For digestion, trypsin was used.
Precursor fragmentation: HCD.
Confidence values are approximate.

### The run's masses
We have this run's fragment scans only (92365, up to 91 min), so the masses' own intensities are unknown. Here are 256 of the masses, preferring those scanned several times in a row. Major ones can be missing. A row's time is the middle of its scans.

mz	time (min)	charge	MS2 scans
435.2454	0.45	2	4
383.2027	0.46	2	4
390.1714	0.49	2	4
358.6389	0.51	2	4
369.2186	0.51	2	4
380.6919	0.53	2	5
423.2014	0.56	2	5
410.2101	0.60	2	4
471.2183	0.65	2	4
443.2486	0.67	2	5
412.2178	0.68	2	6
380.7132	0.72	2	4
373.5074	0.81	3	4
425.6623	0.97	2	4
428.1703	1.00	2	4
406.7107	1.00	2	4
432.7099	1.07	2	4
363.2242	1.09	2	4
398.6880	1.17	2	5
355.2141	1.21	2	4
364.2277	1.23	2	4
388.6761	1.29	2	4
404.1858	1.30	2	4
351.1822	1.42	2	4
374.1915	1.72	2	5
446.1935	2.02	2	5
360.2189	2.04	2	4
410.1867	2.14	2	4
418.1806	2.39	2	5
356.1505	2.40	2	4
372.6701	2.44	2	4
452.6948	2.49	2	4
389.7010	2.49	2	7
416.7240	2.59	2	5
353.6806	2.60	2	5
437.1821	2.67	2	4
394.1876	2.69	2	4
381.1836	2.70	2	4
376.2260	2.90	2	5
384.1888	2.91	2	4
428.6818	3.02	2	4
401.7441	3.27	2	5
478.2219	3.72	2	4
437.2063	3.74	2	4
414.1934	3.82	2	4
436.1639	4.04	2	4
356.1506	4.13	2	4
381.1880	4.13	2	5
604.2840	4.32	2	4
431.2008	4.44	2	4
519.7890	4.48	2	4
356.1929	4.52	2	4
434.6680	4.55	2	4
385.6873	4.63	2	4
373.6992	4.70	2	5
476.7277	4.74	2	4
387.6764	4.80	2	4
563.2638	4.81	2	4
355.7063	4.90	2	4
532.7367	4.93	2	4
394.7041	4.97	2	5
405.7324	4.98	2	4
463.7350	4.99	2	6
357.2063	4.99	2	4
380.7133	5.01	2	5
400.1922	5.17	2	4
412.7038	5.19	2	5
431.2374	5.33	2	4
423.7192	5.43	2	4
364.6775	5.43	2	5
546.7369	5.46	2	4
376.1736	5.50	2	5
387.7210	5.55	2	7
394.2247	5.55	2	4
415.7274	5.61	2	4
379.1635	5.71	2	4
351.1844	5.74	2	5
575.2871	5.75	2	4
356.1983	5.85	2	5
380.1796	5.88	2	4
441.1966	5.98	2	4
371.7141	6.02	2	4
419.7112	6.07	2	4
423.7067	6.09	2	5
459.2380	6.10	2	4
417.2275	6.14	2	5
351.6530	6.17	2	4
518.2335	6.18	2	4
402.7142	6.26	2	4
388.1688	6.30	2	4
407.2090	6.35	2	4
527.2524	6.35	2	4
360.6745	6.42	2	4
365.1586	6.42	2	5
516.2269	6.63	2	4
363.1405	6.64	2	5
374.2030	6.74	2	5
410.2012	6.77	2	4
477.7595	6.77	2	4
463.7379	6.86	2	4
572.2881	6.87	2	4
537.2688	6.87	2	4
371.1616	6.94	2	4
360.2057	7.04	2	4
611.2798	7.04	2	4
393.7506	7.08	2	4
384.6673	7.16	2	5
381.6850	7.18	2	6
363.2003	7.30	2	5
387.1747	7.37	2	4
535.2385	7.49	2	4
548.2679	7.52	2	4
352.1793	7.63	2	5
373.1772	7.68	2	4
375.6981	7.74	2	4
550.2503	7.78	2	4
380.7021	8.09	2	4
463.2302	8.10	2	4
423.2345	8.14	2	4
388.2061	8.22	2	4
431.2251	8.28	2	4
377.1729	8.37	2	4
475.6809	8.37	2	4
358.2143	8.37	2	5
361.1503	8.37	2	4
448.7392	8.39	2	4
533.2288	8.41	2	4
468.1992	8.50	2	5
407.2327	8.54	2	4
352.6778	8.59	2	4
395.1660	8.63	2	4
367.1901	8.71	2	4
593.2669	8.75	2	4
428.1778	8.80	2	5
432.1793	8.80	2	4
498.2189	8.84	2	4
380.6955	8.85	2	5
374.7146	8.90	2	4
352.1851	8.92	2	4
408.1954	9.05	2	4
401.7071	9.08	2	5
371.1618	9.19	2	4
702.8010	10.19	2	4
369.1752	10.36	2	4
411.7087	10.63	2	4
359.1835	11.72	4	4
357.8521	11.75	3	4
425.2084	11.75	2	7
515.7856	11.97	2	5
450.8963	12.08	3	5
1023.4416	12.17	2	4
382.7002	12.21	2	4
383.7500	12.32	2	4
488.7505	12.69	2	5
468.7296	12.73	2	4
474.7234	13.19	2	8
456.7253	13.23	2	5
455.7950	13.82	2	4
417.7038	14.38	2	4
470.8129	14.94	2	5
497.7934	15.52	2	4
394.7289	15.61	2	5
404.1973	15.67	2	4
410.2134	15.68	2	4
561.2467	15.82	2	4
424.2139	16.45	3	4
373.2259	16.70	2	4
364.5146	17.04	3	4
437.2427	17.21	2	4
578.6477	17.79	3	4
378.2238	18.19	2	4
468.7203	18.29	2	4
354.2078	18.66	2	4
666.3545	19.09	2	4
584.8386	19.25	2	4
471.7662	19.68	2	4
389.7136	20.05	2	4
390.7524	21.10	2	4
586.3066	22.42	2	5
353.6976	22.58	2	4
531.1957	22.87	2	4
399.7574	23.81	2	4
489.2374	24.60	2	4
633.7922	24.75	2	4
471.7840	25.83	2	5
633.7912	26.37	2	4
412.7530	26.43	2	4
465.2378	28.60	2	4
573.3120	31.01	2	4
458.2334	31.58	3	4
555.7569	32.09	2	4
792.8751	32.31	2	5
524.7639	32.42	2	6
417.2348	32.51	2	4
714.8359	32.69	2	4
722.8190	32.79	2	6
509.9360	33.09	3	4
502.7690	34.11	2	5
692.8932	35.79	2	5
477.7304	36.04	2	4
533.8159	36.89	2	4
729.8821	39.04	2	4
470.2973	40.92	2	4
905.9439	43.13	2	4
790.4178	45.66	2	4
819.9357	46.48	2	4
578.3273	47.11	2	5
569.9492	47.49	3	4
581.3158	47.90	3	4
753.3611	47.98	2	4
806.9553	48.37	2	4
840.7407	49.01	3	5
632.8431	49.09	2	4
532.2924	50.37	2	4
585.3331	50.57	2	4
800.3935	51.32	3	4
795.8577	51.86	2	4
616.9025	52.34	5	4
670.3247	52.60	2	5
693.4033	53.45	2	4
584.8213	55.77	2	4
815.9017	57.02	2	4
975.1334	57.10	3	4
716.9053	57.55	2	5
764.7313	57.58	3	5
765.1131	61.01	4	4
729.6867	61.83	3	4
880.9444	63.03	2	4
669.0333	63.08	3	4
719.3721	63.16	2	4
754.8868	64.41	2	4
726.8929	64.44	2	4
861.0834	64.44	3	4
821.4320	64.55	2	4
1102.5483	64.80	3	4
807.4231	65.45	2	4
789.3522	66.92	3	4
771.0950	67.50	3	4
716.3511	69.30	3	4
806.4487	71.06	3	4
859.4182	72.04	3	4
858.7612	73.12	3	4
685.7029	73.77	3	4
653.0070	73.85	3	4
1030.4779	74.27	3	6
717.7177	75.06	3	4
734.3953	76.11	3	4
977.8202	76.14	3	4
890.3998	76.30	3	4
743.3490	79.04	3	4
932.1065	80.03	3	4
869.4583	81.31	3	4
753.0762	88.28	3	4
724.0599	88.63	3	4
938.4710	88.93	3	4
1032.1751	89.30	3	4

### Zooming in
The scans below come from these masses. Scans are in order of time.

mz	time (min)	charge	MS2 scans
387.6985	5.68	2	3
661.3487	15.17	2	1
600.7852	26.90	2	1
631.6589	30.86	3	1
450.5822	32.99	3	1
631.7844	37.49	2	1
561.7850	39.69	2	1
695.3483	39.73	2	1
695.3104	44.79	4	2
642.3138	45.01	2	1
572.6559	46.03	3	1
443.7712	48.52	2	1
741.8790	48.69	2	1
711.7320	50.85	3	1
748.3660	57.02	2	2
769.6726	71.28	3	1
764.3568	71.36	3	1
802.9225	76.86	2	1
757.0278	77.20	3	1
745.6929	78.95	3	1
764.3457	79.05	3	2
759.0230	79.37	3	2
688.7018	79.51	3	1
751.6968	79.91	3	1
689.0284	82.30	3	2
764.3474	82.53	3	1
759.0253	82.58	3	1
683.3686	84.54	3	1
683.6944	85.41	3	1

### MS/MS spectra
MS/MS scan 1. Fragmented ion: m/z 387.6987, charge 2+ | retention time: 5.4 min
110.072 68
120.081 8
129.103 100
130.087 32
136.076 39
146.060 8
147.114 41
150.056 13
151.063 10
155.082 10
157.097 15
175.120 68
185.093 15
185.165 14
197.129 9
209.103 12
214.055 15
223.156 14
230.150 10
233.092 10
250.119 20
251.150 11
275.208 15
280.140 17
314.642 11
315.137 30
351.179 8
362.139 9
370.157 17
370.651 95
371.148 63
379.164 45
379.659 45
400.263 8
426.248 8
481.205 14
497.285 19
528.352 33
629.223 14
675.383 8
Marked peaks: y1+ = 147.11, y4+ = 426.25, y5+ = 497.29, b6++ = 314.64, y1-H2O+ = 129.10, y1-NH3+ = 130.09, a2+ = 250.12, AAH internal = 280.14, AAHA internal = 351.18, imm H = 110.07, imm Y = 136.08
Possible peptides:
* NYAAHAK (very likely)

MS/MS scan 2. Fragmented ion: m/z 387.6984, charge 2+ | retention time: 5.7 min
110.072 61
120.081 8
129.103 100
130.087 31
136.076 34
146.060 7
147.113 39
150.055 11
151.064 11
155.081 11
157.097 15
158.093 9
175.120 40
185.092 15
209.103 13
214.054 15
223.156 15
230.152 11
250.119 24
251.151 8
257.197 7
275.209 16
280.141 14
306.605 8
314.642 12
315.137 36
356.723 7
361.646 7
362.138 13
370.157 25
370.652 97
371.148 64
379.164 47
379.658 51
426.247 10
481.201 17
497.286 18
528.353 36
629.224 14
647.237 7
The same precursor as scan 1 and at about the same time. Recurring here: that scan's b6++, y1+, y4+ and y5+.
Marked peaks: y1+ = 147.11, y4+ = 426.25, y5+ = 497.29, b6++ = 314.64, y1-H2O+ = 129.10, y1-NH3+ = 130.09, a2+ = 250.12, AAH internal = 280.14, imm H = 110.07, imm Y = 136.08
Possible peptides:
* NYAAHAK (very likely)

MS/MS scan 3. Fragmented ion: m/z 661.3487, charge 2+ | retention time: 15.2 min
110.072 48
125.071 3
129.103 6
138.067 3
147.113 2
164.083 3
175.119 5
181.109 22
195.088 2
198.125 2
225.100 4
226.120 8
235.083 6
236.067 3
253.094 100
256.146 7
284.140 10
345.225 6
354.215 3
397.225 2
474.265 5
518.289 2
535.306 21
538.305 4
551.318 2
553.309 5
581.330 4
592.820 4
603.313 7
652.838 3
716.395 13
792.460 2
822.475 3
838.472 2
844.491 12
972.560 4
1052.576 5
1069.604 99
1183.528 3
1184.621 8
Marked peaks: y1+ = 175.12, y3+ = 345.23, y4+ = 474.27, y5+ = 603.31, y6+ = 716.40, y7+ = 844.49, y8+ = 972.56, y9+ = 1069.60, y9++ = 535.31, y10+ = 1184.62, y10++ = 592.82, b2+ = 253.09, y9-NH3+ = 1052.58, b2-H2O+ = 235.08, a2+ = 225.10, parent-NH3++ = 652.84, PQ-CO internal = 198.13, PQ internal = 226.12, PQK internal = 354.22, imm H = 110.07
Possible peptides:
* HDPQKLEELGR (near certain)

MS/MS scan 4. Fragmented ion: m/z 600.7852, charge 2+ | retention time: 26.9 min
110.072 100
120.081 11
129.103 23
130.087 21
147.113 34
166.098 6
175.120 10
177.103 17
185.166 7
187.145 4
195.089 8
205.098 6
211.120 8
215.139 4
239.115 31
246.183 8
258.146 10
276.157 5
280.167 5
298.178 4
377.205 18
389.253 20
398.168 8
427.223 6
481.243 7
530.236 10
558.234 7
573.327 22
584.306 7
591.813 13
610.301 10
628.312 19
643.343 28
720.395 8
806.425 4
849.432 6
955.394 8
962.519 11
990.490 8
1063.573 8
Marked peaks: y1+ = 147.11, y2+ = 246.18, y6+ = 643.34, b2+ = 205.10, b5+ = 558.23, b9+ = 955.39, y1-H2O+ = 129.10, y1-NH3+ = 130.09, a2+ = 177.10, a5+ = 530.24, TH-CO internal = 211.12, TH internal = 239.12, PNGE internal = 398.17, imm H = 110.07, imm F = 120.08
Possible peptides:
* GFDTHPNGEVK (likely)

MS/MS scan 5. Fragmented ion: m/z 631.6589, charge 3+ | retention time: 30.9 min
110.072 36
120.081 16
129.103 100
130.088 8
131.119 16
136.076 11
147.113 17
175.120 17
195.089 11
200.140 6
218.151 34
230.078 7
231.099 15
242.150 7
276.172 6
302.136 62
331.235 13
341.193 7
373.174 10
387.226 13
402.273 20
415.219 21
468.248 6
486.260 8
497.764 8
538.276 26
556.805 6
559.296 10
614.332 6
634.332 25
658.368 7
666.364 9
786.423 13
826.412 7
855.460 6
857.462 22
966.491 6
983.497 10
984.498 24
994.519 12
Marked peaks: y1+ = 175.12, y5+ = 559.30, y6+ = 658.37, y7+ = 786.42, y8+ = 857.46, y9+ = 994.52, y9++ = 497.76, y15++ = 826.41, b2+ = 242.15, imm H = 110.07
Possible peptides:
* LQDNLSDLHAQVAANQR (very likely)

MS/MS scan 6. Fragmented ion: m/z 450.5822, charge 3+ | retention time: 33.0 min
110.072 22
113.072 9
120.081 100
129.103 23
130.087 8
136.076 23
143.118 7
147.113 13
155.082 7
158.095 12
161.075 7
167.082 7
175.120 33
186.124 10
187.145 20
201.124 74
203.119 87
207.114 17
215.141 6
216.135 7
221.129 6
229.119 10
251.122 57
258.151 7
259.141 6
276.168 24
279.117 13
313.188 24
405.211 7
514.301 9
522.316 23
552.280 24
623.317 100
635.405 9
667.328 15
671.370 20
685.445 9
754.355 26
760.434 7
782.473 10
Marked peaks: y1+ = 175.12, y4+ = 522.32, y5+ = 635.41, y6+ = 782.47, b2+ = 215.14, y1-NH3+ = 158.10, a2+ = 187.15, imm H = 110.07, imm F = 120.08
Possible peptides:
* ITTDHFLPIHR (very likely)

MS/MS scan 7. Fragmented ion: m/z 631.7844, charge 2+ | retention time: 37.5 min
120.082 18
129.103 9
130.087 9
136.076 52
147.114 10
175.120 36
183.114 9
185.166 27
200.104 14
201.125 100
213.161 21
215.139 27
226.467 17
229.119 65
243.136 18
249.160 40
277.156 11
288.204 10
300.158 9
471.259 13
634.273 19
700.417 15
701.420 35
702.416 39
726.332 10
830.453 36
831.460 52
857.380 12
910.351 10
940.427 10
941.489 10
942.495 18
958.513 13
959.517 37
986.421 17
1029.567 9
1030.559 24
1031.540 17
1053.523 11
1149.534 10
Marked peaks: y1+ = 147.11, y6+ = 726.33, y7+ = 857.38, y8+ = 986.42, b2+ = 277.16, y1-H2O+ = 129.10, y1-NH3+ = 130.09, a2+ = 249.16, imm F = 120.08, imm Y = 136.08
Possible peptides:
* LYEMTSDEFK (likely)

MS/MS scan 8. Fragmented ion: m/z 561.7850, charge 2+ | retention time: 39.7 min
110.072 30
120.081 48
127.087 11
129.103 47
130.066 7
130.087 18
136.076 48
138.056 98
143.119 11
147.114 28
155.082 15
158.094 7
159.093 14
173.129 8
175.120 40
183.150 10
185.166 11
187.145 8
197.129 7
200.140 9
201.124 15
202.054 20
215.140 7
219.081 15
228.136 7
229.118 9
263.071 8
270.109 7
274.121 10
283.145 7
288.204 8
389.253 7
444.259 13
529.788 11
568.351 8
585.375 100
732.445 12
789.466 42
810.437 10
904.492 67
Marked peaks: y1+ = 175.12, y2+ = 288.20, y3+ = 389.25, y5+ = 585.38, y6+ = 732.45, y7+ = 789.47, y8+ = 904.49, b2+ = 219.08, y1-NH3+ = 158.09, y5-NH3+ = 568.35, b2-CH4SO+ = 155.08, b3-CH4SO+ = 270.11, parent-CH4SO++ = 529.79, VT-CO internal = 173.13, TI-CO internal = 187.15, PV internal = 197.13, VT internal = 201.12, TI internal = 215.14, M(ox)D internal = 263.07, imm F = 120.08
Possible peptides:
* AM(ox)DGFPVTIR (near certain)

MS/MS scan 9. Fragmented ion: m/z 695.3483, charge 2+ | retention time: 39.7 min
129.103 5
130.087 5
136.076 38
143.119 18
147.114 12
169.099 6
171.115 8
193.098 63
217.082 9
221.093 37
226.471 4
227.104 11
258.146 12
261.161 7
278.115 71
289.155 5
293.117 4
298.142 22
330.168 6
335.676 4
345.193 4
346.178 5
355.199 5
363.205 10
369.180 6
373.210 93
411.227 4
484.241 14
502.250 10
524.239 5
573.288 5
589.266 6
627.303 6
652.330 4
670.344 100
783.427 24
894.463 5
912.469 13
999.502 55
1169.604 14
Marked peaks: y1+ = 147.11, y3+ = 373.21, y4+ = 502.25, y5+ = 573.29, y6+ = 670.34, y6++ = 335.68, y7+ = 783.43, y8+ = 912.47, y9+ = 999.50, y11+ = 1169.60, b2+ = 221.09, b3+ = 278.12, y1-H2O+ = 129.10, y1-NH3+ = 130.09, y2-H2O+ = 258.15, y3-H2O+ = 355.20, y4-H2O+ = 484.24, y6-H2O+ = 652.33, y8-H2O+ = 894.46, b6-H2O+ = 589.27, a2+ = 193.10, GL-CO internal = 143.12, PA internal = 169.10, GL internal = 171.12, SE internal = 217.08, EP internal = 227.10, PAE internal = 298.14, LSE internal = 330.17, ELPA internal = 411.23, PAEPE internal = 524.24, imm Y = 136.08
Possible peptides:
* GYGLSELPAEPEK (near certain)

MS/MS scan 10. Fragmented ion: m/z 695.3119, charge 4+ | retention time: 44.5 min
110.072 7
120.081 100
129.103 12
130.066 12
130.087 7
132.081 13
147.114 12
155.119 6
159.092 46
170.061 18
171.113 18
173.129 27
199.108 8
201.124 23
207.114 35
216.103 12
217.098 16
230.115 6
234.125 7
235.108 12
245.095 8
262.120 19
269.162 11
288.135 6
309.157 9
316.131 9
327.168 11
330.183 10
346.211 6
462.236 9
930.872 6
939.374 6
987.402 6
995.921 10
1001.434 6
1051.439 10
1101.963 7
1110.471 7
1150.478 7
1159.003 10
Marked peaks: none
Possible peptides: no confident match

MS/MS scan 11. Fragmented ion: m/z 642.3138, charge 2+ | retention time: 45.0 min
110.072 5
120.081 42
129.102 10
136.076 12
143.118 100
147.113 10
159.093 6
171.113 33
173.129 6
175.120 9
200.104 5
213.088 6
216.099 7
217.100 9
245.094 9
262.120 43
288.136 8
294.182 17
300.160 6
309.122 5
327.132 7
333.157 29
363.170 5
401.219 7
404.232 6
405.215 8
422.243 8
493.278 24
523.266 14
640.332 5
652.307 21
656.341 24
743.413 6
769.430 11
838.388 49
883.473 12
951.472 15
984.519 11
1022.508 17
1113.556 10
Marked peaks: y1+ = 175.12, y4+ = 523.27, y5+ = 652.31, y6+ = 838.39, y7+ = 951.47, y8+ = 1022.51, b2+ = 262.12, b3+ = 333.16, b2-NH3+ = 245.09, imm F = 120.08, imm Y = 136.08, imm W = 159.09
Possible peptides:
* FNALWEANYR (near certain)
Likely co-fragmented peptide: GIETNLYAQFK (2+), giving y1+ = 147.11, b2+ = 171.11, y2+ = 294.18, y3+ = 422.24, y4+ = 493.28, y5+ = 656.34, y6+ = 769.43, y7+ = 883.47, y8+ = 984.52, y9+ = 1113.56

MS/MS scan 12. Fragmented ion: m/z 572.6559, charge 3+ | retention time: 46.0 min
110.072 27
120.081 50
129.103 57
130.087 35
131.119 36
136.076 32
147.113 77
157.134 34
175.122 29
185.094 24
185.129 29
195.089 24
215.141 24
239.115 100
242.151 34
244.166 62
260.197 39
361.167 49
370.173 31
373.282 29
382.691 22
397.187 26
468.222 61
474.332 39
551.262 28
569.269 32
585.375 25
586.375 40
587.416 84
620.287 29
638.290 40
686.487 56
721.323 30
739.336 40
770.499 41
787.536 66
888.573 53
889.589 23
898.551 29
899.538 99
Marked peaks: y1+ = 147.11, y2+ = 260.20, y3+ = 373.28, y4+ = 474.33, y5+ = 587.42, y6+ = 686.49, y7+ = 787.54, y8+ = 888.57, b2+ = 239.12, b4+ = 397.19, b5+ = 468.22, b6+ = 569.27, y1-H2O+ = 129.10, y1-NH3+ = 130.09, y7-NH3+ = 770.50, b6-H2O+ = 551.26, b7-H2O+ = 638.29, b8-H2O+ = 739.34, b8-H2O++ = 370.17, LT internal = 215.14, imm H = 110.07
Possible peptides:
* THSAATSTATTVLTLLK (near certain)

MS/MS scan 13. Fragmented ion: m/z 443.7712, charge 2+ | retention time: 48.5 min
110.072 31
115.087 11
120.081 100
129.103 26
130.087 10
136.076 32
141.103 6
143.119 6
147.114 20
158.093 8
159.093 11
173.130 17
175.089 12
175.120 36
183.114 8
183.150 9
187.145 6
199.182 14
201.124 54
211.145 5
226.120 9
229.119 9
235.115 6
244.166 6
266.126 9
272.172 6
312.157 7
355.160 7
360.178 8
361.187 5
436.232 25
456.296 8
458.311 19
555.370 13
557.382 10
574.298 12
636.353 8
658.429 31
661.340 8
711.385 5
Marked peaks: y1+ = 175.12, y4+ = 458.31, y5+ = 557.38, y6+ = 658.43, b2+ = 229.12, y1-NH3+ = 158.09, b3-H2O+ = 312.16, a2+ = 201.12
Possible peptides:
* DITVGLIR (very likely)

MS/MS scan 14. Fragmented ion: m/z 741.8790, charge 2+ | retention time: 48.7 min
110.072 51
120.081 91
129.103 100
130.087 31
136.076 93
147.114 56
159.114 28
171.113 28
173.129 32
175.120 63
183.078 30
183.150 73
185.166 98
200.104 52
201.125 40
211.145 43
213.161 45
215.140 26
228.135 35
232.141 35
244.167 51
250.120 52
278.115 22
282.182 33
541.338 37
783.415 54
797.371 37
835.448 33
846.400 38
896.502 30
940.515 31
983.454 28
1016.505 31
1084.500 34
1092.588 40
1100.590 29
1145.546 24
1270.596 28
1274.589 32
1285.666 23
Marked peaks: y1+ = 147.11, y7+ = 797.37, y8+ = 983.45, y9+ = 1084.50, y11+ = 1270.60, b2+ = 213.16, y1-H2O+ = 129.10, y1-NH3+ = 130.09, b3-H2O+ = 282.18, b7-H2O+ = 783.42, a2+ = 185.17, imm Y = 136.08
Possible peptides:
* LVSVTWDAYEATK (very likely)

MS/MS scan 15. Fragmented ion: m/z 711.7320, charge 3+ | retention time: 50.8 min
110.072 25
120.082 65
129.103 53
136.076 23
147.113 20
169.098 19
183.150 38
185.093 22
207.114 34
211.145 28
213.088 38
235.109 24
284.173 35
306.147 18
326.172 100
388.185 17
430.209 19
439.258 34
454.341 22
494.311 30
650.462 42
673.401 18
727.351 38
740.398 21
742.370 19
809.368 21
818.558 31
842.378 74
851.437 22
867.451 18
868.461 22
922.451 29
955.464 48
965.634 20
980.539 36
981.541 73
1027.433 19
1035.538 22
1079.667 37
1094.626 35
Marked peaks: y1+ = 147.11, y8+ = 727.35, y9+ = 842.38, y10+ = 955.46, y15++ = 742.37, b4+ = 454.34, b6+ = 650.46, b8+ = 818.56, b10+ = 1079.67, y1-H2O+ = 129.10, PAFN internal = 430.21, imm H = 110.07, imm F = 120.08
Possible peptides:
* KLVLPVPAFNVIN(deam)GGSHAGNK (very likely)

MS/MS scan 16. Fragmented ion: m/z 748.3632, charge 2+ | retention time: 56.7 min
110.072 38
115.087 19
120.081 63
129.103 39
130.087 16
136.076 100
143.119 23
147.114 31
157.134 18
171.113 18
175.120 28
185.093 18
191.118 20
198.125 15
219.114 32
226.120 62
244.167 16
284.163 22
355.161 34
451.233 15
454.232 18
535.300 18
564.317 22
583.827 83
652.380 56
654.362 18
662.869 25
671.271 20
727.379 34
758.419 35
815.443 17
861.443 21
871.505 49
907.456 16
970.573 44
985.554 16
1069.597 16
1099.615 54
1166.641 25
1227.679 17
Marked peaks: y1+ = 175.12, y9+ = 861.44, a2+ = 157.13, imm F = 120.08
Possible peptides:
* AIMDGFGGGDLSISR (toss-up)

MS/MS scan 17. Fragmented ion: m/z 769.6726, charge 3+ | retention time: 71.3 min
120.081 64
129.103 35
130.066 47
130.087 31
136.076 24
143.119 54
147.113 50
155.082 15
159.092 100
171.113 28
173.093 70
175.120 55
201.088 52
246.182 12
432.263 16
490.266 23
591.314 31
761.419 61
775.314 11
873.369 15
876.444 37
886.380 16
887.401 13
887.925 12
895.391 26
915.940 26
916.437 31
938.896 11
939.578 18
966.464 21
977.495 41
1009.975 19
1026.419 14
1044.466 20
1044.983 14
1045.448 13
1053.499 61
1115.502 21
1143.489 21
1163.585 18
Marked peaks: y1+ = 147.11, y2+ = 246.18, y3+ = 432.26, y16++ = 895.39, b2+ = 171.11, y1-H2O+ = 129.10, y1-NH3+ = 130.09, y16-H2O++ = 886.38, a2+ = 143.12, imm F = 120.08, imm W = 159.09
Possible peptides:
* GLM(ox)SLPADGSESTAFIEDWVK and a calcium ion in place of two protons (+37.947 Da), position not fixed by the fragments (toss-up)

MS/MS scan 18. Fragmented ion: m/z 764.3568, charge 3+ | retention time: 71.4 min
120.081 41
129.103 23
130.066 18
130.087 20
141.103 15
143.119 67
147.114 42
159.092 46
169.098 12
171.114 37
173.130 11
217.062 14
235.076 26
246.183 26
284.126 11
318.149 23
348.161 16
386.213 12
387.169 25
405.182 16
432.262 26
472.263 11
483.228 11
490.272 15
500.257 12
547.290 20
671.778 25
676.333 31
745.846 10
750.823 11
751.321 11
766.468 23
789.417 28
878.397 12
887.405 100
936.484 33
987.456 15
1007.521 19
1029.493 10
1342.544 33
Marked peaks: y1+ = 147.11, y2+ = 246.18, y3+ = 432.26, y4+ = 547.29, y5+ = 676.33, y6+ = 789.42, y7+ = 936.48, y8+ = 1007.52, y13++ = 745.85, y16++ = 887.41, y18++ = 987.46, b2+ = 171.11, b3+ = 318.15, b4+ = 405.18, y1-H2O+ = 129.10, y1-NH3+ = 130.09, y16-H2O++ = 878.40, b4-H2O+ = 387.17, b5-H2O+ = 500.26, a2+ = 143.12, PA-CO internal = 141.10, PA internal = 169.10, M(ox)S internal = 235.08, PAD internal = 284.13, LM(ox)S internal = 348.16, imm F = 120.08, imm W = 159.09
Possible peptides:
* GLM(ox)SLPADGSESTAFIEDWVK, carrying a sodium ion in place of a proton (+21.982 Da) at an undetermined site (very likely)

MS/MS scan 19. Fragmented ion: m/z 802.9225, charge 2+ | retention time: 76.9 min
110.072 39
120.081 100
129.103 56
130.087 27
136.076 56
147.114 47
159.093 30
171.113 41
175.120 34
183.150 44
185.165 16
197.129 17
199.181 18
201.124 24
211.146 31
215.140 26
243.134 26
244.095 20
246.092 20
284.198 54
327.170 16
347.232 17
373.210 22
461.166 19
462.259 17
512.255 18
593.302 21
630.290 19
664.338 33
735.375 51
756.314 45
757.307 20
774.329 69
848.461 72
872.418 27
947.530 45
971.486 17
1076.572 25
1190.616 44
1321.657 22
Marked peaks: y1+ = 147.11, y3+ = 347.23, y4+ = 462.26, y5+ = 593.30, y6+ = 664.34, y7+ = 735.38, y8+ = 848.46, y9+ = 947.53, y10+ = 1076.57, y11+ = 1190.62, y12+ = 1321.66, b2+ = 171.11, b3+ = 284.20, y1-H2O+ = 129.10, y1-NH3+ = 130.09, b5-NH3+ = 512.26
Possible peptides:
* IGLMNEVLAAMDTVK (near certain)

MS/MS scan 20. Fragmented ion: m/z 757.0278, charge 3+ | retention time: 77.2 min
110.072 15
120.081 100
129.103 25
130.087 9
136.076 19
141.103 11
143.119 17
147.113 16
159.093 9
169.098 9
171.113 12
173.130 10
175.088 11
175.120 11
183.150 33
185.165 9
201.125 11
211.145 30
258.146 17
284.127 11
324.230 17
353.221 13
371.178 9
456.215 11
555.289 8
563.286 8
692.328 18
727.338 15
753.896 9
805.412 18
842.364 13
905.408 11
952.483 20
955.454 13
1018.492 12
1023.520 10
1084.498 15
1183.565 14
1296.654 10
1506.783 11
Marked peaks: y1+ = 147.11, y4+ = 563.29, y5+ = 692.33, y6+ = 805.41, y7+ = 952.48, y8+ = 1023.52, b2+ = 171.11, y1-H2O+ = 129.10, y1-NH3+ = 130.09, b4-H2O+ = 371.18, a2+ = 143.12, PAD internal = 284.13, imm F = 120.08, imm W = 159.09
Possible peptides:
* GLMSLPADGSESTAFIEDW(ox)VK (toss-up)

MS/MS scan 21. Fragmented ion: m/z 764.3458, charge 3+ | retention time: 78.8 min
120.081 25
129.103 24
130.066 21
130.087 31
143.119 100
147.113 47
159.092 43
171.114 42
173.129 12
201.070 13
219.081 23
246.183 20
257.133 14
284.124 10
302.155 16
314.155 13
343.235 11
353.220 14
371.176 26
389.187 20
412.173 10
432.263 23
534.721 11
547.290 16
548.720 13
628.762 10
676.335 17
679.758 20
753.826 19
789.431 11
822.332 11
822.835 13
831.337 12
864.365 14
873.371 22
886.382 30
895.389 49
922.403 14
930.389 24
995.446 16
Marked peaks: y1+ = 147.11, y2+ = 246.18, y3+ = 432.26, y4+ = 547.29, y5+ = 676.34, y16++ = 895.39, y18++ = 995.45, b2+ = 171.11, b3+ = 302.16, b4+ = 389.19, y1-H2O+ = 129.10, y1-NH3+ = 130.09, y16-H2O++ = 886.38, b4-H2O+ = 371.18, a2+ = 143.12, MS-H2O internal = 201.07, MS internal = 219.08, imm F = 120.08, imm W = 159.09
Possible peptides:
* GLMSLPADGSESTAFIEDWVK with a potassium ion in place of a proton (+37.956 Da); the site is not settled (toss-up)

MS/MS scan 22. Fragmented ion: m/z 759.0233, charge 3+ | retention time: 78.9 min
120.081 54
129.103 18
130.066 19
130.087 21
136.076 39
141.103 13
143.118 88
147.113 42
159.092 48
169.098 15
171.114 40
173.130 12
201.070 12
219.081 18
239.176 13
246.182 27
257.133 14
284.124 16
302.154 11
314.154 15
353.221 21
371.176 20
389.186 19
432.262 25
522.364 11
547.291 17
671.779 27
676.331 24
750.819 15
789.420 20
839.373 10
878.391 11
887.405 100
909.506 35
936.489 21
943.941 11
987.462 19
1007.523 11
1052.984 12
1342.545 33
Against scan 18, this peptide measures about 16.00 Da lighter. Recurring here: that scan's y3+, y4+, y5+, y6+, y7+, y8+, y16++ and y18++. Shifted by that mass: scan 18's b3+ to 302.15, b4+ to 389.19.
Marked peaks: y1+ = 147.11, y2+ = 246.18, y3+ = 432.26, y4+ = 547.29, y5+ = 676.33, y6+ = 789.42, y7+ = 936.49, y8+ = 1007.52, y16++ = 887.41, y17++ = 943.94, y18++ = 987.46, y19++ = 1052.98, b2+ = 171.11, b3+ = 302.15, b4+ = 389.19, y1-H2O+ = 129.10, y1-NH3+ = 130.09, y16-H2O++ = 878.39, b4-H2O+ = 371.18, a2+ = 143.12, PA-CO internal = 141.10, PA internal = 169.10, MS-H2O internal = 201.07, MS internal = 219.08, PAD internal = 284.12, imm F = 120.08, imm W = 159.09
Possible peptides:
* GLMSLPADGSESTAFIEDWVK + a sodium ion in place of a proton (+21.982 Da) (site open) (very likely)

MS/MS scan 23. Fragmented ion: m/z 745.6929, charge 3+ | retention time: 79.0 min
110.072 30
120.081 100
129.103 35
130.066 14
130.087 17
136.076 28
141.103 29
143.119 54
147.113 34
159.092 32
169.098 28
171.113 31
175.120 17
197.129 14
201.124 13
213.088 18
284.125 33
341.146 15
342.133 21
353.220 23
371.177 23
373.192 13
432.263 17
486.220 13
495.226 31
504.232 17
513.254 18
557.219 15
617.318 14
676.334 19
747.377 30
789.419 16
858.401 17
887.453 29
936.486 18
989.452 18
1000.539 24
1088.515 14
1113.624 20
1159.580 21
Marked peaks: none
Possible peptides: no peptide assigned

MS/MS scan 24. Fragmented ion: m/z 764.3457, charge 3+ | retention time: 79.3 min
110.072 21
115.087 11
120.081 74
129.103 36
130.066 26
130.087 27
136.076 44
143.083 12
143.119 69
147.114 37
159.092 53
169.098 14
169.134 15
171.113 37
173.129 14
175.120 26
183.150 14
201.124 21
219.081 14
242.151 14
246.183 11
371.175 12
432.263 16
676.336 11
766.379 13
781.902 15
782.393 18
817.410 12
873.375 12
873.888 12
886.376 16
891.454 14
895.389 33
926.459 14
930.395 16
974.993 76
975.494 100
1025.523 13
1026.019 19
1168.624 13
Marked peaks: y1+ = 147.11, y2+ = 246.18, y3+ = 432.26, y5+ = 676.34, y16++ = 895.39, b2+ = 171.11, y1-H2O+ = 129.10, y1-NH3+ = 130.09, y16-H2O++ = 886.38, b4-H2O+ = 371.18, a2+ = 143.12, imm F = 120.08, imm W = 159.09
Possible peptides:
* GLMSLPADGSESTAFIEDWVK, carrying a calcium ion in place of two protons (+37.947 Da) at an undetermined site (toss-up)

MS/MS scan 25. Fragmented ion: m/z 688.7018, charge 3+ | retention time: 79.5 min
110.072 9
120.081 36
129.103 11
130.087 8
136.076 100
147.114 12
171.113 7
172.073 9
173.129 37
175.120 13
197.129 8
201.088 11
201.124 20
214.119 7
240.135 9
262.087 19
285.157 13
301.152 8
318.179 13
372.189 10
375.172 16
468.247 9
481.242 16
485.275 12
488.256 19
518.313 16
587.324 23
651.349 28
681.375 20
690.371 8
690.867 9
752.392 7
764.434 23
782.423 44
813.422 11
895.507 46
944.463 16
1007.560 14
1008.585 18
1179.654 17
Marked peaks: y1+ = 147.11, y3+ = 318.18, y4+ = 481.24, y6+ = 651.35, y7+ = 764.43, y10+ = 1007.56, y13++ = 690.87, b2+ = 262.09, b3+ = 375.17, b4+ = 488.26, b5+ = 587.32, b7+ = 813.42, b8+ = 944.46, y1-H2O+ = 129.10, y1-NH3+ = 130.09, y3-NH3+ = 301.15, IG internal = 171.11, NG internal = 172.07, VP internal = 197.13, imm Y = 136.08
Possible peptides:
* NM(ox)IIVPEMIGSVIGIYNGK (near certain)

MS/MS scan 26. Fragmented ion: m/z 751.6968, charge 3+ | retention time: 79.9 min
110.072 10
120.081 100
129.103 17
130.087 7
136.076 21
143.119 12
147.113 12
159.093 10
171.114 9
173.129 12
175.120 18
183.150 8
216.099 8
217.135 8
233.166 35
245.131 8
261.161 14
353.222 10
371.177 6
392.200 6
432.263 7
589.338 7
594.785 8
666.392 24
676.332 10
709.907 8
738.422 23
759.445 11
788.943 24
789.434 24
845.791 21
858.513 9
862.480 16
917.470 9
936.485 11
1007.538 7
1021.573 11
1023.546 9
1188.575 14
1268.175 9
Relative to scan 22, this peptide measures about 21.98 Da lighter. Shared peaks include that scan's b2+, y1+, y3+, y5+ and y7+.
Marked peaks: y1+ = 147.11, y3+ = 432.26, y5+ = 676.33, y7+ = 936.49, b2+ = 171.11, y1-H2O+ = 129.10, y1-NH3+ = 130.09, b4-H2O+ = 371.18, a2+ = 143.12, imm F = 120.08, imm W = 159.09
Possible peptides:
* GLMSLPADGSESTAFIEDWVK (very likely)

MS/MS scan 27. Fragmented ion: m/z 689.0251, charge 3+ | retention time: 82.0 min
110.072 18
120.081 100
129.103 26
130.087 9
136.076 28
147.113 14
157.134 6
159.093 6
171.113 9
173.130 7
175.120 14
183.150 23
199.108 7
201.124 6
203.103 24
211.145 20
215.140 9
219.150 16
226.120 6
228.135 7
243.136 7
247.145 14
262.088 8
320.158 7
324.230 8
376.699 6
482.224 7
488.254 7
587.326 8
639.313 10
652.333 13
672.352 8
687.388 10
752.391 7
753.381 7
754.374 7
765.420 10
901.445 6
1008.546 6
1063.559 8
Against scan 25, the neutral mass is about 0.97 Da heavier. Recurring here: scan 25's b2+, b4+, b5+ and y1+. Shifted by that mass: that scan's y4+ to 482.22, y6+ to 652.33, y7+ to 765.42, y10+ to 1008.55.
Marked peaks: y1+ = 147.11, y4+ = 482.22, y6+ = 652.33, y7+ = 765.42, y10+ = 1008.55, b2+ = 262.09, b4+ = 488.25, b5+ = 587.33, y1-H2O+ = 129.10, y1-NH3+ = 130.09, imm Y = 136.08
Possible peptides:
* NM(ox)IIVPEMIGSVIGIYN(deam)GK (very likely)

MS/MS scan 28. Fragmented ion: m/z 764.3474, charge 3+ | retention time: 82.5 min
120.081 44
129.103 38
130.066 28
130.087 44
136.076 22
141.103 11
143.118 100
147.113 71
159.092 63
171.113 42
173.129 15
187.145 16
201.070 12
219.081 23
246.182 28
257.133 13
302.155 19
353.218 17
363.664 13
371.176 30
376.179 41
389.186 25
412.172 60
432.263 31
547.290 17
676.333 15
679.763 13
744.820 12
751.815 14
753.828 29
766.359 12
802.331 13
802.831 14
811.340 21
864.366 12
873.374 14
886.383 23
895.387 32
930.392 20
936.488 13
Relative to scan 26, this peptide measures about 37.95 Da heavier. Shared peaks include that scan's b2+, y1+, y3+, y5+ and y7+.
Marked peaks: y1+ = 147.11, y2+ = 246.18, y3+ = 432.26, y4+ = 547.29, y5+ = 676.33, y7+ = 936.49, y14++ = 811.34, y16++ = 895.39, b2+ = 171.11, b3+ = 302.16, b4+ = 389.19, y1-H2O+ = 129.10, y1-NH3+ = 130.09, y14-NH3++ = 802.83, y16-H2O++ = 886.38, b4-H2O+ = 371.18, a2+ = 143.12, MS-H2O internal = 201.07, MS internal = 219.08, imm F = 120.08, imm W = 159.09
Possible peptides:
* GLMSLPADGSESTAFIEDWVK and a potassium ion in place of a proton (+37.956 Da), position not fixed by the fragments (very likely)

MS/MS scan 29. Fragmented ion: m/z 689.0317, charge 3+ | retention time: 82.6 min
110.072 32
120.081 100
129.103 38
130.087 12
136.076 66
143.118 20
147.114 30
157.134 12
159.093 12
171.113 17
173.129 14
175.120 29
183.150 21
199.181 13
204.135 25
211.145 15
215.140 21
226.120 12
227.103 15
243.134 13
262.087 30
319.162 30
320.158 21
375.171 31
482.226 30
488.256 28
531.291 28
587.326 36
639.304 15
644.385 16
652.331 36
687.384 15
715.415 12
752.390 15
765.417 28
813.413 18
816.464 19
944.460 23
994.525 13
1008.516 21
Same precursor as scan 27. The peaks in common include scan 27's b2+, b4+, b5+, y1+, y4+, y6+ and y7+.
Marked peaks: y1+ = 147.11, y2+ = 204.14, y3+ = 319.16, y4+ = 482.23, y6+ = 652.33, y7+ = 765.42, b2+ = 262.09, b3+ = 375.17, b4+ = 488.26, b5+ = 587.33, b7+ = 813.41, b8+ = 944.46, y1-H2O+ = 129.10, y1-NH3+ = 130.09, IG-CO internal = 143.12, IG internal = 171.11, PE internal = 227.10, imm Y = 136.08
Possible peptides:
* NM(ox)IIVPEMIGSVIGIYN(deam)GK (near certain)

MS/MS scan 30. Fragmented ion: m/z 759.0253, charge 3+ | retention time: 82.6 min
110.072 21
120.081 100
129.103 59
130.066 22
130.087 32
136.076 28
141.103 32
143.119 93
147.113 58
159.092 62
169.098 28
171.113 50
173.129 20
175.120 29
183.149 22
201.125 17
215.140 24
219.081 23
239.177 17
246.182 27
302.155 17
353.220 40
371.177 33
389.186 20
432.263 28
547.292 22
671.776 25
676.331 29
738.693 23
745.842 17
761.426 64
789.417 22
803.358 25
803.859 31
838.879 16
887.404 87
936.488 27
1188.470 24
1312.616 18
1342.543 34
Same precursor as scan 22, but 4 min later. The peaks in common include that scan's y1+, y2+, y3+, y4+, y5+, y6+, y7+ and y16++.
Marked peaks: y1+ = 147.11, y2+ = 246.18, y3+ = 432.26, y4+ = 547.29, y5+ = 676.33, y6+ = 789.42, y7+ = 936.49, y13++ = 745.84, y14++ = 803.36, y15++ = 838.88, y16++ = 887.40, b2+ = 171.11, b3+ = 302.16, b4+ = 389.19, y1-H2O+ = 129.10, y1-NH3+ = 130.09, b4-H2O+ = 371.18, a2+ = 143.12, PA-CO internal = 141.10, PA internal = 169.10, SL-CO internal = 173.13, SL internal = 201.13, MS internal = 219.08, imm F = 120.08, imm W = 159.09, y14++ 13C = 803.86
Possible peptides:
* GLMSLPADGSESTAFIEDWVK plus a sodium ion in place of a proton (+21.982 Da), site not determined (very likely)

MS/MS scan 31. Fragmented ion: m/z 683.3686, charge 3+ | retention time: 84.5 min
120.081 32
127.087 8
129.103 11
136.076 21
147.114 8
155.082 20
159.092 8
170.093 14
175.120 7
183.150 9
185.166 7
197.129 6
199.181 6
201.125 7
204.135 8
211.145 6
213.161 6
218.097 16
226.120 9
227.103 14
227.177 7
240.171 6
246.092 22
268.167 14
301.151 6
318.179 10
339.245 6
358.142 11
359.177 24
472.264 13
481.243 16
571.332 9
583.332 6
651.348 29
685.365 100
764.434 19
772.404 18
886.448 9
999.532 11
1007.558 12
Against scan 25, this peptide measures about 16.00 Da lighter. Shared peaks include scan 25's y1+, y3+, y4+, y6+, y7+ and y10+. Shifted by that mass: scan 25's b2+ to 246.09, b3+ to 359.18, b4+ to 472.26, b5+ to 571.33.
Marked peaks: y1+ = 147.11, y2+ = 204.14, y3+ = 318.18, y4+ = 481.24, y6+ = 651.35, y7+ = 764.43, y10+ = 1007.56, b2+ = 246.09, b3+ = 359.18, b4+ = 472.26, b5+ = 571.33, y1-H2O+ = 129.10, y3-NH3+ = 301.15, a2+ = 218.10, PEM internal = 358.14, imm Y = 136.08
Possible peptides:
* NMIIVPEMIGSVIGIYNGK (near certain)

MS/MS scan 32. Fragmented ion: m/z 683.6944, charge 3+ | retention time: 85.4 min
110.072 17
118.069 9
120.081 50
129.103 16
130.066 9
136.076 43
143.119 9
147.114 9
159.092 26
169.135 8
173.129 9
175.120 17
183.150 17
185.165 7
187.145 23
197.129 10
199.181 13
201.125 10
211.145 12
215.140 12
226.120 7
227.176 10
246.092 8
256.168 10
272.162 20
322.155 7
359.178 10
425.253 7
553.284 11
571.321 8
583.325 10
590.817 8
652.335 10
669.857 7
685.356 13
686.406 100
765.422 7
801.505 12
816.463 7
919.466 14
Relative to scan 31, this peptide measures about 0.98 Da heavier. Shared peaks include that scan's b2+, b3+ and y1+. Moved by the same mass: that scan's y6+ to 652.34, y7+ to 765.42.
Marked peaks: y1+ = 147.11, y6+ = 652.34, y7+ = 765.42, b2+ = 246.09, b3+ = 359.18, y1-H2O+ = 129.10, imm Y = 136.08
Possible peptides:
* NMIIVPEMIGSVIGIYN(deam)GK (toss-up)

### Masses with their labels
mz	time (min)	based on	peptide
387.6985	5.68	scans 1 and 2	NYAAHAK
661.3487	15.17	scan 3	HDPQKLEELGR
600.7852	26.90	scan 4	GFDTHPNGEVK (uncertain)
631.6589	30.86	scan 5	LQDNLSDLHAQVAANQR
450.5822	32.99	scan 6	ITTDHFLPIHR
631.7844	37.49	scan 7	LYEMTSDEFK (uncertain)
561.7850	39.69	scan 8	AM(ox)DGFPVTIR
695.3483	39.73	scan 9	GYGLSELPAEPEK
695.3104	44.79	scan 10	unknown
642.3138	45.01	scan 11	FNALWEANYR
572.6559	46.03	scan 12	THSAATSTATTVLTLLK
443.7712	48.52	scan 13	DITVGLIR
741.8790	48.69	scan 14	LVSVTWDAYEATK
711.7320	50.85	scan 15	KLVLPVPAFNVIN(deam)GGSHAGNK
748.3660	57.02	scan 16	AIMDGFGGGDLSISR (uncertain)
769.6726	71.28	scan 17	GLM(ox)SLPADGSESTAFIEDWVK with a calcium ion in place of two protons (+37.947 Da) (unlocalised) (only a guess)
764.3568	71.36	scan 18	GLM(ox)SLPADGSESTAFIEDWVK plus a sodium ion in place of a proton (+21.982 Da), site not determined
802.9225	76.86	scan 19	IGLMNEVLAAMDTVK
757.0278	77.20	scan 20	GLMSLPADGSESTAFIEDW(ox)VK (only a guess)
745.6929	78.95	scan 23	unknown
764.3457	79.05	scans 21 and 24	GLMSLPADGSESTAFIEDWVK plus a potassium ion in place of a proton (+37.956 Da), site not determined (only a guess)
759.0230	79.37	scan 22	GLMSLPADGSESTAFIEDWVK + a sodium ion in place of a proton (+21.982 Da) (site open)
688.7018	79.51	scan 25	NM(ox)IIVPEMIGSVIGIYNGK
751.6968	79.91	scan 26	GLMSLPADGSESTAFIEDWVK
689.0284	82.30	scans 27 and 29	NM(ox)IIVPEMIGSVIGIYN(deam)GK
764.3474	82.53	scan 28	GLMSLPADGSESTAFIEDWVK + a potassium ion in place of a proton (+37.956 Da) (site open)
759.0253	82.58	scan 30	GLMSLPADGSESTAFIEDWVK + a sodium ion in place of a proton (+21.982 Da) (site open)
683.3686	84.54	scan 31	NMIIVPEMIGSVIGIYNGK
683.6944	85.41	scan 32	NMIIVPEMIGSVIGIYN(deam)GK (uncertain)